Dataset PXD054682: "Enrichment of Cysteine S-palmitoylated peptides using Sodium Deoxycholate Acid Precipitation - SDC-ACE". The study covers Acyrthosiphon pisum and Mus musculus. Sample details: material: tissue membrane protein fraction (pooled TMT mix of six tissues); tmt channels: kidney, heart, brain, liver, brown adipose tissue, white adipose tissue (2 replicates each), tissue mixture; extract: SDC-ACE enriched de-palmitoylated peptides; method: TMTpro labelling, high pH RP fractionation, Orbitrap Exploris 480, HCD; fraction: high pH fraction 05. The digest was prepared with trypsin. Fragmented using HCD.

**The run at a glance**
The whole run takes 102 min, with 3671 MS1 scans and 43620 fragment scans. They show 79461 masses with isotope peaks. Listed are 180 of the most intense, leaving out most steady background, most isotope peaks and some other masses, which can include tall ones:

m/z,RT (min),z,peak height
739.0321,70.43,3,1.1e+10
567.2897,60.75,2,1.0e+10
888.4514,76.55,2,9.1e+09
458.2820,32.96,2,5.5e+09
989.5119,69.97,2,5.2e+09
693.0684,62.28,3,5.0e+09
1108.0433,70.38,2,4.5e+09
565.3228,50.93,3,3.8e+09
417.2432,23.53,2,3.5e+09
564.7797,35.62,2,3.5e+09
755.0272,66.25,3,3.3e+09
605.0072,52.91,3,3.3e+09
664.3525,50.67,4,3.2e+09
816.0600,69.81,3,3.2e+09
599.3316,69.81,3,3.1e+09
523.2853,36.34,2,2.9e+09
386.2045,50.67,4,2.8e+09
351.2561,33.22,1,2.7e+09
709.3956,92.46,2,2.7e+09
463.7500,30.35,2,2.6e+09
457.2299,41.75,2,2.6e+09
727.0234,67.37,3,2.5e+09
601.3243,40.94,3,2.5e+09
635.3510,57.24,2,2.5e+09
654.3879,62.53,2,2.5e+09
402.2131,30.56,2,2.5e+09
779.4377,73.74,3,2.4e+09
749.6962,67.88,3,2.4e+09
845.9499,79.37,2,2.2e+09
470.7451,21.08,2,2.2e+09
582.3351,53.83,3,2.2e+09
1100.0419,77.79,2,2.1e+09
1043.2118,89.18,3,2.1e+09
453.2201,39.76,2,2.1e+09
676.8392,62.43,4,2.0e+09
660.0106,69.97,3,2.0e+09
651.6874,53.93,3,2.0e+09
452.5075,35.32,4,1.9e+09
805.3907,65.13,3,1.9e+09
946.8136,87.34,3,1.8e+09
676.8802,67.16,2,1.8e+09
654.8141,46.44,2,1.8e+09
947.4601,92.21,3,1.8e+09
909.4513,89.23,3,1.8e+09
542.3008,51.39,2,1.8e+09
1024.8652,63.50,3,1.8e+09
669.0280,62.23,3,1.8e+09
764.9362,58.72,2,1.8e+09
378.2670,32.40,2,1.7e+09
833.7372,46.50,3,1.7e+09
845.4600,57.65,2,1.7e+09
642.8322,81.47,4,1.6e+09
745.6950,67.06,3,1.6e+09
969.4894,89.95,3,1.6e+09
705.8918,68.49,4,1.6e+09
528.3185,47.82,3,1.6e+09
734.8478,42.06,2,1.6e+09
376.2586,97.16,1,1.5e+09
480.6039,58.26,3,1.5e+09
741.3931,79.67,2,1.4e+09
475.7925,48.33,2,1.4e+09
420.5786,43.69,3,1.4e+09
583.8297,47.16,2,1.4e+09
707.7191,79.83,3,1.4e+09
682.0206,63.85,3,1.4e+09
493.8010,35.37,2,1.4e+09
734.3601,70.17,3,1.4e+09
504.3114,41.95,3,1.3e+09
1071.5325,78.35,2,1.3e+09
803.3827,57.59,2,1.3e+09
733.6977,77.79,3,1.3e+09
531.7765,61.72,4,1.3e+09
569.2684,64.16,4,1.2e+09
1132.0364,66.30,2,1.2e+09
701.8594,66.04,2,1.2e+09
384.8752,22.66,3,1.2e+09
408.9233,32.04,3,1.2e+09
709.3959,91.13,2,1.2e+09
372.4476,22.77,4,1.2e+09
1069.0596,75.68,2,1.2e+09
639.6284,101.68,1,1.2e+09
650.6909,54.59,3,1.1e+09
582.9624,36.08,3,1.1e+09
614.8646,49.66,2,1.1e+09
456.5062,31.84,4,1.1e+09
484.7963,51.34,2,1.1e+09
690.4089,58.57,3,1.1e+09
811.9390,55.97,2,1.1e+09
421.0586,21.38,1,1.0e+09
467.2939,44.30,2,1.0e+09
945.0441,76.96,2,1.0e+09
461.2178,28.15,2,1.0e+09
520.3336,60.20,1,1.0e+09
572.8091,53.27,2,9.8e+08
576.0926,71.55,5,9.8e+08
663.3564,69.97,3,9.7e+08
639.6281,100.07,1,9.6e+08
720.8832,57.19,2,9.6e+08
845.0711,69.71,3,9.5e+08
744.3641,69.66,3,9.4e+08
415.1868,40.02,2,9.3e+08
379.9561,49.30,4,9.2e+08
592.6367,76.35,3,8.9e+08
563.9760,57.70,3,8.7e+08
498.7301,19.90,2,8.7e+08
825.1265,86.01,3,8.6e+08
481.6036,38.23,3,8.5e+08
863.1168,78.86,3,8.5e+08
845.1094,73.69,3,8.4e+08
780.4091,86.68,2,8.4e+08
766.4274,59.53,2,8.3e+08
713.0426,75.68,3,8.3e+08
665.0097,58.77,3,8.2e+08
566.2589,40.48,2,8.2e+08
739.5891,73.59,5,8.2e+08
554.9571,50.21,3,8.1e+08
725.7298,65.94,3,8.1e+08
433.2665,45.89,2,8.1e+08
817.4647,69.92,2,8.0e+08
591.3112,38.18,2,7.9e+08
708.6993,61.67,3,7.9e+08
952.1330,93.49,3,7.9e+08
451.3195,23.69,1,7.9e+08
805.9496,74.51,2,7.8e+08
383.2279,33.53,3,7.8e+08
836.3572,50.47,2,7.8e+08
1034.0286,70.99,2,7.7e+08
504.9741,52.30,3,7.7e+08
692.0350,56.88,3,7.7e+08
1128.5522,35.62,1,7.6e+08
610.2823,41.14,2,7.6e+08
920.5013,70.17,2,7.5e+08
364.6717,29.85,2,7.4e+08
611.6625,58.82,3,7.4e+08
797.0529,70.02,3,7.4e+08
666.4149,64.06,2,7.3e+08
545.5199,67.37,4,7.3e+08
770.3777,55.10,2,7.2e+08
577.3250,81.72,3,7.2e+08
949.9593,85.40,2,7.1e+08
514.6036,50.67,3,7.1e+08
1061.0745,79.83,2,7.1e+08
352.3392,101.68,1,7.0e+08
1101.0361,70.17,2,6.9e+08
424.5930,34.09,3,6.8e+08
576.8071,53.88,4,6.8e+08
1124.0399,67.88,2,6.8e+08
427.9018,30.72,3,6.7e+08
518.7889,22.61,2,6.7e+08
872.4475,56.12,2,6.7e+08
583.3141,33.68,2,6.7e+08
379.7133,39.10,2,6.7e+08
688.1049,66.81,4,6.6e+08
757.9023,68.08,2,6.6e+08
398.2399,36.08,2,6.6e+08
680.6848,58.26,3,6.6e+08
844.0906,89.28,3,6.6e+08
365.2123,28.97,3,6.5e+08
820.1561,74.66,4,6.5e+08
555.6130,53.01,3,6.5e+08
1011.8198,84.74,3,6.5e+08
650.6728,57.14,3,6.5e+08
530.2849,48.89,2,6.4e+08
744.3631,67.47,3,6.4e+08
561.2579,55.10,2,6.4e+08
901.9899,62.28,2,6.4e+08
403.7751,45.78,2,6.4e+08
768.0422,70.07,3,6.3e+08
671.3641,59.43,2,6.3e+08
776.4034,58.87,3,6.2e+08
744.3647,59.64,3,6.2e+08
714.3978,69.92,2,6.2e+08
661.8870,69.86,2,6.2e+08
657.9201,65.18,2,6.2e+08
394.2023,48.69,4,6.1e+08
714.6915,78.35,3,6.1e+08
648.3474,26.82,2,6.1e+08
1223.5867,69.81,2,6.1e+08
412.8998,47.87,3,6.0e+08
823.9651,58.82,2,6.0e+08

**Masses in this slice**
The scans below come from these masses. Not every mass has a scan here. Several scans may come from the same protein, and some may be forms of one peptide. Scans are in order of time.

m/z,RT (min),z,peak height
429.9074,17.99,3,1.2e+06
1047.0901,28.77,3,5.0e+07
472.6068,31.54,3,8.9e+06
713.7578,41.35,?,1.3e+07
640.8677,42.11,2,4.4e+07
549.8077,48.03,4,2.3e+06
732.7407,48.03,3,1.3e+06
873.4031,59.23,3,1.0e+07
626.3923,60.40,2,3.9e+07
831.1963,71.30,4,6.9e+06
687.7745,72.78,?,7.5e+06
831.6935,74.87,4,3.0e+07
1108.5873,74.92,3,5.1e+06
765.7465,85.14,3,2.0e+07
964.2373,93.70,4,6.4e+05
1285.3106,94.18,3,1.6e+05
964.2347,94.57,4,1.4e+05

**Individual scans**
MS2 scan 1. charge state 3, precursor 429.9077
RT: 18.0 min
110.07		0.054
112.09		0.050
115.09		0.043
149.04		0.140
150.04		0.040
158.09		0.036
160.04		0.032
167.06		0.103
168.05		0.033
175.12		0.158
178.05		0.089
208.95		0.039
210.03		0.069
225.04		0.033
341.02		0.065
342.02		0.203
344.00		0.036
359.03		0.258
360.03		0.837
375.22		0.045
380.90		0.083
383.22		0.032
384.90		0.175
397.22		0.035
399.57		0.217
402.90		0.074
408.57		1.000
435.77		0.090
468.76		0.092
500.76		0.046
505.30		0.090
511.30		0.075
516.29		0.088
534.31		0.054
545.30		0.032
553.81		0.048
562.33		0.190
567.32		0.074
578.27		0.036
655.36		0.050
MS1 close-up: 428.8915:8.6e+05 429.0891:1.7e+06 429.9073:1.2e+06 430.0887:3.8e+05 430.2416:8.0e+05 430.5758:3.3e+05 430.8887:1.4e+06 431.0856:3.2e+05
Peak identities: 175.12 = y1 +R, 516.29 = y4 +NNL, 435.77 = y7 2+ +VVR, 380.90 = y9 3+ +NR, 500.76 = b8 2+, 158.09 = y1-NH3, 655.36 = y5-NH3, 505.30 = y8-NH3 2+, 562.33 = y9-NH3 2+, 408.57 = p-CH4SO 3+, 112.09 = R-NH3 immonium
Interpretation: M(+15.99)NRVVRNNLR (fair, 80%)
Source protein: Transitional endoplasmic reticulum ATPase (Vcp, Q01853), if the peptide is right

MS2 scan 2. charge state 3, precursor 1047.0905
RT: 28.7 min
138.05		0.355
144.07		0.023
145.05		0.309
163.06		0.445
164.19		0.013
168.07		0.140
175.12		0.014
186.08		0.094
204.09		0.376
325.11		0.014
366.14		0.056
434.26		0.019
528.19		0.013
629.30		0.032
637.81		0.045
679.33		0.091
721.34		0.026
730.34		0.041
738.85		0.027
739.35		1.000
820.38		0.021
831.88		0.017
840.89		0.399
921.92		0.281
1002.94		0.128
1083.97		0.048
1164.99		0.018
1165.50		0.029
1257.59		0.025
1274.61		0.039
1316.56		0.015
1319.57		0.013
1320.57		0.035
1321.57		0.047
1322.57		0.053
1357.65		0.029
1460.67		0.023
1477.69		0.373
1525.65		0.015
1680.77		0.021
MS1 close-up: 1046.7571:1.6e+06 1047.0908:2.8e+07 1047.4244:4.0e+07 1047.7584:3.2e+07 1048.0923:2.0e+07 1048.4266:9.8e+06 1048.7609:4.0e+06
Peak identities: 175.12 = y1 +R, 434.26 = b1 +(+304.21)-E, 138.05 = HexNAc fragment, 144.07 = HexNAc fragment, 168.07 = HexNAc-2H2O, 186.08 = HexNAc-H2O, 204.09 = HexNAc, 366.14 = HexHexNAc, 528.19 = Hex2HexNAc, 637.81 = Y0 2+, 739.35 = Y1 2+, 840.89 = Y2 2+, 921.92 = Y3 2+, 1002.94 = Y4 2+, 1083.97 = Y5 2+, 1274.61 = Y0, 1477.69 = Y1, 1680.77 = Y2
Interpretation: (+304.21)-EQN(+1864.63)YTC(+57.02)R (good, 90%)
Source protein: H-2 class I histocompatibility antigen, D-B alpha chain (H2-D1, P01899) (or a close relative)

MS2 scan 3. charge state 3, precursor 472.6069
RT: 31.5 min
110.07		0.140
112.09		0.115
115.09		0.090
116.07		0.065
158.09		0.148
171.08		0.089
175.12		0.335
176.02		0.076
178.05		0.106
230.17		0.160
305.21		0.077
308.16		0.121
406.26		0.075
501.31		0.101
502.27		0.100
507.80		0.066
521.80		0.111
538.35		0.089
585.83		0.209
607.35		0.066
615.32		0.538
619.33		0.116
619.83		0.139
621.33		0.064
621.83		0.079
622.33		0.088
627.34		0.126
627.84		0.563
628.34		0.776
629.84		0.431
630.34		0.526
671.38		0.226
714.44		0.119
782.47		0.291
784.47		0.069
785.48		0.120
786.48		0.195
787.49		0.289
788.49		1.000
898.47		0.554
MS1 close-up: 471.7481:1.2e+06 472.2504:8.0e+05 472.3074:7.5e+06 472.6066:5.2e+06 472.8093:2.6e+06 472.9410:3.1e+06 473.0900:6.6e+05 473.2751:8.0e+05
Peak identities: 175.12 = y1 +R, 502.27 = y6, 615.32 = y7 +P(+15.99), 308.16 = y7 2+, 898.47 = y10 +P(+15.99)GL, 521.80 = b8 2+, 585.83 = b10 2+ +AG, 158.09 = y1-NH3, 501.31 = b2-NH3, 671.38 = b4-NH3, 784.47 = b5-NH3, 112.09 = R-NH3 immonium, 305.21 = cleaved tag
Interpretation: (+304.21)-GRP(+15.99)GLP(+15.99)GAAGAR (fair, 75%)
Source protein: Collagen alpha-1(III) chain (Col3a1, P08121), if the peptide is right

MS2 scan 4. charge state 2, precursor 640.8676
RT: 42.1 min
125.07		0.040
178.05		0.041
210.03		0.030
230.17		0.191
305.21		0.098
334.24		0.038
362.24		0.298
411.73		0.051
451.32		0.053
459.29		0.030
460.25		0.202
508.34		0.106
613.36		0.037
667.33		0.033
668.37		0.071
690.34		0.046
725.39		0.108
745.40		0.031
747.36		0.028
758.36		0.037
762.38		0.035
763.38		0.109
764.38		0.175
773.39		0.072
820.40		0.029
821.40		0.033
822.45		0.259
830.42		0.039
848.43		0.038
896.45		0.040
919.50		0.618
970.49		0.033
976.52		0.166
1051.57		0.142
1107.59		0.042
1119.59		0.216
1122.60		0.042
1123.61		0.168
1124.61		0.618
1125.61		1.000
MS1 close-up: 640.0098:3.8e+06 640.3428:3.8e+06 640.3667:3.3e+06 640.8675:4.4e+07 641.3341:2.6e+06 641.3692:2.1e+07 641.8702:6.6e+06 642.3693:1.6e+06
Peak identities: 451.32 = y1 +K(+304.21), 508.34 = y2 +G, 668.37 = y3 +C(+57.02), 725.39 = y4 +G, 822.45 = y5 +P, 411.73 = y5 2+, 919.50 = y6 +P, 460.25 = y6 2+, 362.24 = b1 +(+304.21)-G, 459.29 = b2 +P, 613.36 = b4 +PG, 773.39 = b5 +C(+57.02), 830.42 = b6 +G, 334.24 = a1, 745.40 = a5, 305.21 = cleaved tag
Interpretation: (+304.21)-GPPGC(+57.02)GK(+304.21) (firm, 99%)
Source protein: Transitional endoplasmic reticulum ATPase (Vcp, Q01853) (or a close relative)

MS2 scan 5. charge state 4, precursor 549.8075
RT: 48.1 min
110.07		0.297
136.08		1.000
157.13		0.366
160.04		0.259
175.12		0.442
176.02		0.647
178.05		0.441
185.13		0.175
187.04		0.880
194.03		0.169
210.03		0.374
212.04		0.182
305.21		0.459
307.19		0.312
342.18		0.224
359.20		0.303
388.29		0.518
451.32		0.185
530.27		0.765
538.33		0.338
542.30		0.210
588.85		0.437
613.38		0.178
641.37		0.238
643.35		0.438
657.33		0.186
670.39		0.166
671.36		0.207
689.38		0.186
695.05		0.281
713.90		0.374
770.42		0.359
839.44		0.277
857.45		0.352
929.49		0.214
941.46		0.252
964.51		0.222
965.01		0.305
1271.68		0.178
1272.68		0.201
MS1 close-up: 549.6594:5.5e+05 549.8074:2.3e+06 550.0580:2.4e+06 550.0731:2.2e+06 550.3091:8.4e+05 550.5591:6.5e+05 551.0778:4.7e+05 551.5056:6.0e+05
Peak identities: 175.12 = y1 +R, 359.20 = y3 +PS, 530.27 = y5 +GN, 643.35 = y6 +L, 538.33 = y7 2+ +K(+304.21), 588.85 = y8 2+ +T, 670.39 = y9 2+ +Y, 713.90 = y10 2+ +S, 671.36 = y15 3+, 695.05 = y16 3+ +A, 185.13 = b2 +LA, 542.30 = b5 +SRN, 641.37 = b6 +V, 770.42 = b7 +E, 857.45 = b8 +S, 342.18 = y3-NH3, 839.44 = b8-H2O, 157.13 = a2, 613.38 = a6, 136.08 = Y immonium, 305.21 = cleaved tag
Interpretation: LASRNVESYTK(+304.21)LGNPSR (firm, 99%)
Source protein: Dolichyl-diphosphooligosaccharide--protein glycosyltransferase subunit 1 (Rpn1, Q91YQ5)

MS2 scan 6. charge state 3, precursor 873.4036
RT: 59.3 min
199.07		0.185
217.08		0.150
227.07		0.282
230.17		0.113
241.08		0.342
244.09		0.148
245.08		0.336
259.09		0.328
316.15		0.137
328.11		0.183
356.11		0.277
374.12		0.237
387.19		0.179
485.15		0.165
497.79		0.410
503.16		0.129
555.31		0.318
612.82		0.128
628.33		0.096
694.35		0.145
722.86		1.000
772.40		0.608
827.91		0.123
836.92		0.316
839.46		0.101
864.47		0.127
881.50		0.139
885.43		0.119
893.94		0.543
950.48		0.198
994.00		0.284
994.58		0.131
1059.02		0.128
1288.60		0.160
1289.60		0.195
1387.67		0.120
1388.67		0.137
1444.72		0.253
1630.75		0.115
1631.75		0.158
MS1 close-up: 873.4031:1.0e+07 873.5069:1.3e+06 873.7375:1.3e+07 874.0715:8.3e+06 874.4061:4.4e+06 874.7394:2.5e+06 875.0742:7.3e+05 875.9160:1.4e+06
Peak identities: 881.50 = y5, 994.58 = y6 +I, 497.79 = y6 2+, 555.31 = y7 2+ +D, 612.82 = y8 2+ +D, 694.35 = y9 2+ +Y, 1444.72 = y10 +G, 722.86 = y10 2+, 772.40 = y11 2+ +V, 836.92 = y12 2+ +E, 893.94 = y13 2+ +N, 950.48 = y14 2+ +L, 994.00 = y15 2+ +S, 245.08 = b2 +ED, 374.12 = b3 +E, 503.16 = b4 +E, 864.47 = y5-NH3, 827.91 = y12-H2O 2+, 885.43 = y13-NH3 2+, 227.07 = b2-H2O, 356.11 = b3-H2O, 485.15 = b4-H2O, 217.08 = a2, 241.08 = EE-H2O internal, 244.09 = NE internal, 259.09 = EE internal
Interpretation: EDEEESLNEVGYDDIGGC(+57.02)RK(+304.21) (firm, 99%)
Source protein: Transitional endoplasmic reticulum ATPase (Vcp, Q01853)

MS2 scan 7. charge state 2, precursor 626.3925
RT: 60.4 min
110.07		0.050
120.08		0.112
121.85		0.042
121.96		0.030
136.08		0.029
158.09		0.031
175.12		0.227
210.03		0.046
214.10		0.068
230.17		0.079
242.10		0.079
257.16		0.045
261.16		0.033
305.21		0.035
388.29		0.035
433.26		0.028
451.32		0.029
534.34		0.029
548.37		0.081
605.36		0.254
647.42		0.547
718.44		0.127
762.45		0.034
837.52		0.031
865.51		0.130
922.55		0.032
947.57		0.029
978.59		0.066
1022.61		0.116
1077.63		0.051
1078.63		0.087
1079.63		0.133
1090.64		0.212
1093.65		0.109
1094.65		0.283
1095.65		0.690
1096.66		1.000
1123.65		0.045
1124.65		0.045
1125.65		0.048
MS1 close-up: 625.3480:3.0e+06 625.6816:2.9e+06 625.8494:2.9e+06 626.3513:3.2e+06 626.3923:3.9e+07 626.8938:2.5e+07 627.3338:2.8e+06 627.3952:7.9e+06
Peak identities: 175.12 = y1 +R, 534.34 = y4 +FLV, 647.42 = y5 +I, 762.45 = y6 +D, 605.36 = b3 +K(+304.21)GD, 718.44 = b4 +I, 865.51 = b5 +F, 433.26 = b5 2+, 978.59 = b6 +L, 158.09 = y1-NH3, 257.16 = y2-NH3, 837.52 = a5, 120.08 = F immonium, 305.21 = cleaved tag
Interpretation: K(+304.21)GDIFLVR (tentative, 60%); alternatively (+304.21)-KGDIFLVR (speculative, 35%)
The site of the modification is ambiguous.
Source protein: Transitional endoplasmic reticulum ATPase (Vcp, Q01853)

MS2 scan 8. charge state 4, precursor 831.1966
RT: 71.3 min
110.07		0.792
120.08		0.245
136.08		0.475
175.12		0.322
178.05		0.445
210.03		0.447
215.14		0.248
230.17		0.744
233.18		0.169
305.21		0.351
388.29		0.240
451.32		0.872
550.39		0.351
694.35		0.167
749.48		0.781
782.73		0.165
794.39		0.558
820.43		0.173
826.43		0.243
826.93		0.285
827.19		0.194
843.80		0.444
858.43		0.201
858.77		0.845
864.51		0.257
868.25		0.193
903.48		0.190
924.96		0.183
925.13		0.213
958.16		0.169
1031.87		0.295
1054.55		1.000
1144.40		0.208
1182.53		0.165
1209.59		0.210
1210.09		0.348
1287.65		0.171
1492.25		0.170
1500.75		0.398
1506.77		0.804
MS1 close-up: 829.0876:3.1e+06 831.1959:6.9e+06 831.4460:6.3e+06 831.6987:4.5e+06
Peak identities: 451.32 = y1 +K(+304.21), 550.39 = y2 +V, 749.48 = y4 +AQ, 864.51 = y5 +D, 794.39 = b5, 1182.53 = b8 +LC(+57.02)D, 858.43 = b17 3+, 826.93 = p-NH3 4+, 305.21 = cleaved tag
Interpretation: (+304.21)-TEGSDLC(+57.02)DRVSEMQK(+304.21)LDAQVK(+304.21) (good, 90%)
Source protein: Dolichyl-diphosphooligosaccharide--protein glycosyltransferase subunit 1 (Rpn1, Q91YQ5)

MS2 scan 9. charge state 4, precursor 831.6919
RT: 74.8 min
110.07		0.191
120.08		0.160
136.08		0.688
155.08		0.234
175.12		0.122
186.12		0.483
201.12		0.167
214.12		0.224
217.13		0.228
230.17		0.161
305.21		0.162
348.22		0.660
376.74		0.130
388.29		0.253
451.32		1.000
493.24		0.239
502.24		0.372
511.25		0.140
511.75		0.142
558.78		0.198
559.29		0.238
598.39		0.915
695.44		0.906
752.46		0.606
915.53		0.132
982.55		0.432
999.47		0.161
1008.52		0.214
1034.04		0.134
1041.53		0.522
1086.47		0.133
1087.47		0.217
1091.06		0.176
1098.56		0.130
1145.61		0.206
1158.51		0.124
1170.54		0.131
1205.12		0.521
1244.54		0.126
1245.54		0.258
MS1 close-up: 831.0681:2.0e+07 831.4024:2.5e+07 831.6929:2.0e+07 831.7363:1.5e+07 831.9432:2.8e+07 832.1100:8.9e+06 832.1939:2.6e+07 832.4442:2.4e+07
Peak identities: 451.32 = y1 +K(+304.21), 598.39 = y2 +F, 695.44 = y3 +P, 348.22 = y3 2+, 752.46 = y4 +G, 376.74 = y4 2+, 915.53 = y5 +Y, 214.12 = b2 +NV, 1041.53 = b16 2+, 1091.06 = b17 2+ +V, 1205.12 = b19 2+ +LD, 1034.04 = y16-H2O 2+, 186.12 = a2, 155.08 = GP internal, 120.08 = F immonium, 136.08 = Y immonium, 305.21 = cleaved tag
Interpretation: NVESYTK(+304.21)LGNPSRSEDVLDYGPFK(+304.21) (good, 90%)
Source protein: Dolichyl-diphosphooligosaccharide--protein glycosyltransferase subunit 1 (Rpn1, Q91YQ5)

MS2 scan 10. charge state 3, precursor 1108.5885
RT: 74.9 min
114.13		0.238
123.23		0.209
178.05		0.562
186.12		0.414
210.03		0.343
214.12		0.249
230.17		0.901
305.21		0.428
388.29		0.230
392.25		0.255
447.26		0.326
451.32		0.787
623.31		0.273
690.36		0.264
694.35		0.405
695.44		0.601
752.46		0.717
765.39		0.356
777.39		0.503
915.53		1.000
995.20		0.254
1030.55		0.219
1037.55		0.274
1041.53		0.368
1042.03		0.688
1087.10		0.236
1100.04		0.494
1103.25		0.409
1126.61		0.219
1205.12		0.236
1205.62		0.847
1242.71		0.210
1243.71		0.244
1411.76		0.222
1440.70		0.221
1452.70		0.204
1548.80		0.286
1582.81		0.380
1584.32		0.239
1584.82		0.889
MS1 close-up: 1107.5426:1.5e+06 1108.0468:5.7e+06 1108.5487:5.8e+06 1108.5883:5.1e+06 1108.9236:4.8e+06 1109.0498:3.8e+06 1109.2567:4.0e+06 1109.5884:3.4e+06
Same neutral mass as scan 9, in a different charge state and at about the same time. Shared peaks include that scan's b2, b16 2+, b19 2+, y1, y3, y4 and y5.
Peak identities: 451.32 = y1 +K(+304.21), 695.44 = y3 +PF, 752.46 = y4 +G, 915.53 = y5 +Y, 1030.55 = y6 +D, 1242.71 = y8 +VL, 1037.55 = y22 3+, 214.12 = b2 +NV, 1126.61 = b7, 1041.53 = b16 2+, 1205.12 = b19 2+ +VLD, 186.12 = a2, 305.21 = cleaved tag, 1042.03 = b16 2+ M+1, 1243.71 = y8 M+1
Interpretation: NVESYTK(+304.21)LGNPSRSEDVLDYGPFK(+304.21) (good, 90%)
Source protein: Dolichyl-diphosphooligosaccharide--protein glycosyltransferase subunit 1 (Rpn1, Q91YQ5)

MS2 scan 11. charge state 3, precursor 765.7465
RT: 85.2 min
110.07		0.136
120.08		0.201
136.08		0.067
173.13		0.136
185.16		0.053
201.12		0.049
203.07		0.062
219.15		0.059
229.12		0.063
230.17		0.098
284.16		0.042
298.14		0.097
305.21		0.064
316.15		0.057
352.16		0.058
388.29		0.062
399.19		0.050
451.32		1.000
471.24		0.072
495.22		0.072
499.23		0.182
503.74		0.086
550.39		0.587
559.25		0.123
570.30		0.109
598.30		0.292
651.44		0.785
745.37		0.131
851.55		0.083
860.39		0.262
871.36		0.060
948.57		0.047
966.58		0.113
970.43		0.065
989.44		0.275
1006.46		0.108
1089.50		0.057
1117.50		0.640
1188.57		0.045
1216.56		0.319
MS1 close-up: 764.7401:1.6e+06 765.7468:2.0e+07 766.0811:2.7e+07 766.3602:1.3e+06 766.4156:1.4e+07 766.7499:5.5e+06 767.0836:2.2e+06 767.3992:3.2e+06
Peak identities: 451.32 = y1 +K(+304.21), 550.39 = y2 +V, 651.44 = y3 +T, 851.55 = y5 +SL, 966.58 = y6 +D, 499.23 = b4, 598.30 = b5 +V, 745.37 = b6 +F, 860.39 = b7 +D, 989.44 = b8 +E, 495.22 = b8 2+, 1117.50 = b9 +Q, 559.25 = b9 2+, 1216.56 = b10 +V, 948.57 = y6-H2O, 219.15 = a2, 471.24 = a4, 570.30 = a5, 1089.50 = a9, 1188.57 = a10, 173.13 = SL-CO internal, 201.12 = SL internal, 203.07 = DS internal, 229.12 = ID internal, 298.14 = IDS-H2O internal, 316.15 = IDS internal, 352.16 = VDH internal, 110.07 = H immonium, 120.08 = F immonium, 305.21 = cleaved tag
Interpretation: FVDHVFDEQVIDSLTVK(+304.21) (firm, 99%)
Source protein: Dolichyl-diphosphooligosaccharide--protein glycosyltransferase subunit 1 (Rpn1, Q91YQ5)

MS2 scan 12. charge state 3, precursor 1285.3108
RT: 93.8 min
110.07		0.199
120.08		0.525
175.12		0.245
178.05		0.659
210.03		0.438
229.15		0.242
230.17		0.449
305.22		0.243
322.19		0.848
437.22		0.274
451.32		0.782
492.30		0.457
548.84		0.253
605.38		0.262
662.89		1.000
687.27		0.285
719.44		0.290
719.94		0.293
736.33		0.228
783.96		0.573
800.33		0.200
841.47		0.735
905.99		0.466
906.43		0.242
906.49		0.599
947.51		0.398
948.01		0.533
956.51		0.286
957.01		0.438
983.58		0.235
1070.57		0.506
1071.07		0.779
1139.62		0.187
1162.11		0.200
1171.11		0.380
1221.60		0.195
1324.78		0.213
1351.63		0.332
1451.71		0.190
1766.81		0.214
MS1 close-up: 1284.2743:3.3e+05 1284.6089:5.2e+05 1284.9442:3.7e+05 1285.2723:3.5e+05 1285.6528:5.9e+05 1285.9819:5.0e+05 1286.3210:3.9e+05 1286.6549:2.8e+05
Peak identities: 175.12 = y1 +R, 322.19 = y2 +F, 437.22 = y3 +D, 800.33 = y6 +TM(+15.99)D, 983.58 = b3 +(+304.21)-K(+304.21)MD, 492.30 = b3 2+, 548.84 = b4 2+ +L, 605.38 = b5 2+ +I, 1324.78 = b6 +D, 662.89 = b6 2+, 719.44 = b7 2+ +L, 783.96 = b8 2+ +E, 841.47 = b9 2+ +D, 905.99 = b10 2+ +E, 956.51 = b11 2+ +T, 1070.57 = b13 2+ +ID, 736.33 = y6-CH4SO, 906.43 = y8-CH4SO, 1351.63 = y12-CH4SO, 947.51 = b11-H2O 2+, 1162.11 = b15-NH3 2+, 120.08 = F immonium, 305.22 = cleaved tag, 719.94 = b7 2+ M+1, 906.49 = b10 2+ M+1, 948.01 = b11-H2O 2+ M+1, 957.01 = b11 2+ M+1, 1071.07 = b13 2+ M+1
Interpretation: (+304.21)-K(+304.21)MDLIDLEDETIDAEVMNSLAVTM(+15.99)DDFR (good, 85%); alternatively (+304.21)-K(+304.21)MDLIDLEDETIDAEVM(+15.99)NSLAVTMDDFR (speculative, 15%)
The site of the modification is ambiguous.
Source protein: Transitional endoplasmic reticulum ATPase (Vcp, Q01853)

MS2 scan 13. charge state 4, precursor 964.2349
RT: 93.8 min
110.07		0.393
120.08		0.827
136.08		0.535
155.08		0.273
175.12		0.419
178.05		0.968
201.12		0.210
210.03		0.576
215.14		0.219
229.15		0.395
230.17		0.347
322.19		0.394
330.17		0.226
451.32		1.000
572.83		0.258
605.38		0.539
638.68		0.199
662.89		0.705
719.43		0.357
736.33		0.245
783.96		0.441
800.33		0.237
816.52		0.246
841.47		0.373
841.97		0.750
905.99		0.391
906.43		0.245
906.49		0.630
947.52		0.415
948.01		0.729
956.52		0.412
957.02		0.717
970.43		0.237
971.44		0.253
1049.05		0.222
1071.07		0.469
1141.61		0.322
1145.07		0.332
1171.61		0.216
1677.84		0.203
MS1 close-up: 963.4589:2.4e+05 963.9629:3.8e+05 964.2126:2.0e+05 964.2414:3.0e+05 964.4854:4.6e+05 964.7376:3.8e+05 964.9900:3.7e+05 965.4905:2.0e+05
The same neutral mass as scan 12, at another charge and at about the same time. Recurring here: scan 12's b7 2+, b8 2+, b9 2+, b10 2+, b11 2+, y1, y2 and y6.
Peak identities: 175.12 = y1 +R, 322.19 = y2 +F, 800.33 = y6, 970.43 = y8 +AV, 605.38 = b5 2+, 662.89 = b6 2+ +D, 719.43 = b7 2+ +L, 783.96 = b8 2+ +E, 841.47 = b9 2+ +D, 905.99 = b10 2+ +E, 956.52 = b11 2+ +T, 736.33 = y6-CH4SO, 906.43 = y8-CH4SO, 947.52 = b11-H2O 2+, 948.01 = b11-NH3 2+, 330.17 = TID internal, 120.08 = F immonium, 841.97 = b9 2+ M+1, 906.49 = b10 2+ M+1, 957.02 = b11 2+ M+1, 971.44 = y8 M+1
Interpretation: (+304.21)-K(+304.21)MDLIDLEDETIDAEVMNSLAVTM(+15.99)DDFR (good, 90%)
Source protein: Transitional endoplasmic reticulum ATPase (Vcp, Q01853)

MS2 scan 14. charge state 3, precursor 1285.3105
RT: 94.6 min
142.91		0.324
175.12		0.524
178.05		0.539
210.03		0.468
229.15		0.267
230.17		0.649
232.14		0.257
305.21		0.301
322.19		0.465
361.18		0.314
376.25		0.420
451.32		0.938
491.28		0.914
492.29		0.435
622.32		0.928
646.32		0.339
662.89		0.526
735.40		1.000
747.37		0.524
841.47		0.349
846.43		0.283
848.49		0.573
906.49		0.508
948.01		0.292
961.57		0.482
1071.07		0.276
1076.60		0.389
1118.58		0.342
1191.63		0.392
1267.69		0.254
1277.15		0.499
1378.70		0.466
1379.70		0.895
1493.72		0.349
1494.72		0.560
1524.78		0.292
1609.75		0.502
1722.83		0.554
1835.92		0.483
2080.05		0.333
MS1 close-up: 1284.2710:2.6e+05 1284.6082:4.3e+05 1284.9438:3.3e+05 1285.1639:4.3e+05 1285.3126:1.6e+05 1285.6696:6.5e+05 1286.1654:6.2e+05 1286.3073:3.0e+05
Peak identities: 175.12 = y1 +R, 322.19 = y2 +F, 492.29 = b3 2+ +(+304.21)-K(+304.21)MD, 662.89 = b6 2+ +LID, 841.47 = b9 2+ +LED, 305.21 = cleaved tag
Interpretation: (+304.21)-K(+304.21)MDLIDLEDETIDAEVM(+15.99)NSLAVTMDDFR (speculative, 30%); alternatively (+304.21)-K(+304.21)MDLIDLEDETIDAEVMNSLAVTM(+15.99)DDFR (speculative, 30%)
The site of the modification is ambiguous.
Source protein: Transitional endoplasmic reticulum ATPase (Vcp, Q01853), if the peptide is right

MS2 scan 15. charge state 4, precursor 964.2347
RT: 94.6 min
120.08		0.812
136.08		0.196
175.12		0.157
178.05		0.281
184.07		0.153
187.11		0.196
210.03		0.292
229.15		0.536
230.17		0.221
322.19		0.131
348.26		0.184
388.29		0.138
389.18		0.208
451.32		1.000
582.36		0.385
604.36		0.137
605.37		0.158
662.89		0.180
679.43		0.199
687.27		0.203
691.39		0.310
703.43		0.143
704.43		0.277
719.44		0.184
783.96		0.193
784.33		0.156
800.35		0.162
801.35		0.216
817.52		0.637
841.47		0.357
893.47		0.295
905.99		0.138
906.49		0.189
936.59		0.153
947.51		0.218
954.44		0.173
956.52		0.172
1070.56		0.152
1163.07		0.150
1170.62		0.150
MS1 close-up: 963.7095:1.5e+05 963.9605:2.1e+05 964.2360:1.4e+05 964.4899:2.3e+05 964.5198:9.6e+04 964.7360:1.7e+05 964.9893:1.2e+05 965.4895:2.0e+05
Same precursor as scan 13. A modification may sit on another residue here, which would move the fragments between the two sites. The peaks in common include scan 13's b6 2+, b7 2+, b8 2+, b9 2+, b10 2+, b11 2+, y1 and y2.
Peak identities: 175.12 = y1 +R, 322.19 = y2 +F, 784.33 = y6, 954.44 = y8 +AV, 662.89 = b6 2+, 719.44 = b7 2+ +L, 783.96 = b8 2+ +E, 841.47 = b9 2+ +D, 905.99 = b10 2+ +E, 956.52 = b11 2+ +T, 1070.56 = b13 2+ +ID, 1170.62 = b15 2+ +AE, 947.51 = b11-H2O 2+, 120.08 = F immonium, 906.49 = b10 2+ M+1
Interpretation: (+304.21)-K(+304.21)MDLIDLEDETIDAEVM(+15.99)NSLAVTMDDFR (good, 90%)
Source protein: Transitional endoplasmic reticulum ATPase (Vcp, Q01853)

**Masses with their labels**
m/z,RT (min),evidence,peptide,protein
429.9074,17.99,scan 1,M(+15.99)NRVVRNNLR (uncertain),"Vcp, if the peptide is right"
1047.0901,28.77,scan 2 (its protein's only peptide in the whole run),(+304.21)-EQN(+1864.63)YTC(+57.02)R,H2-D1 (or a close relative) (rests on one peptide)
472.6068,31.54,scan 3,(+304.21)-GRP(+15.99)GLP(+15.99)GAAGAR (uncertain),"Col3a1, if the peptide is right"
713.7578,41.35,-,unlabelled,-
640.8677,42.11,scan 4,(+304.21)-GPPGC(+57.02)GK(+304.21),Vcp (or a close relative)
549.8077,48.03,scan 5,LASRNVESYTK(+304.21)LGNPSR,Rpn1
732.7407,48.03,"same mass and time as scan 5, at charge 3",LASRNVESYTK(+304.21)LGNPSR,Rpn1
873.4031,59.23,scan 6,EDEEESLNEVGYDDIGGC(+57.02)RK(+304.21),Vcp
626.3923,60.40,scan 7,K(+304.21)GDIFLVR (site uncertain),Vcp
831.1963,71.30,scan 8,(+304.21)-TEGSDLC(+57.02)DRVSEMQK(+304.21)LDAQVK(+304.21),Rpn1
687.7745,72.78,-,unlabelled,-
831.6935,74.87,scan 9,NVESYTK(+304.21)LGNPSRSEDVLDYGPFK(+304.21),Rpn1
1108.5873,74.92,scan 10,NVESYTK(+304.21)LGNPSRSEDVLDYGPFK(+304.21),Rpn1
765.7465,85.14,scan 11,FVDHVFDEQVIDSLTVK(+304.21),Rpn1
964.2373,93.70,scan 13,(+304.21)-K(+304.21)MDLIDLEDETIDAEVMNSLAVTM(+15.99)DDFR,Vcp
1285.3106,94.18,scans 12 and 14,(+304.21)-K(+304.21)MDLIDLEDETIDAEVMNSLAVTM(+15.99)DDFR (site uncertain),Vcp
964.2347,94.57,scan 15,(+304.21)-K(+304.21)MDLIDLEDETIDAEVM(+15.99)NSLAVTMDDFR,Vcp

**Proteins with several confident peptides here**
- Scans 4, 6, 7, 12, 13 and 15: 4 peptides of Transitional endoplasmic reticulum ATPase (Vcp, Q01853). These scans cover residues 148-155, 192-211, 426-453 and 518-524 of its 806 residues. 1 of the peptides could also come from a close relative. Scans 1 and 14 may belong here too.
- Scans 5, 8, 9, 10 and 11: 4 peptides of Dolichyl-diphosphooligosaccharide--protein glycosyltransferase subunit 1 (Rpn1, Q91YQ5). These scans cover residues 178-205, 356-372 and 540-560 of its 608 residues.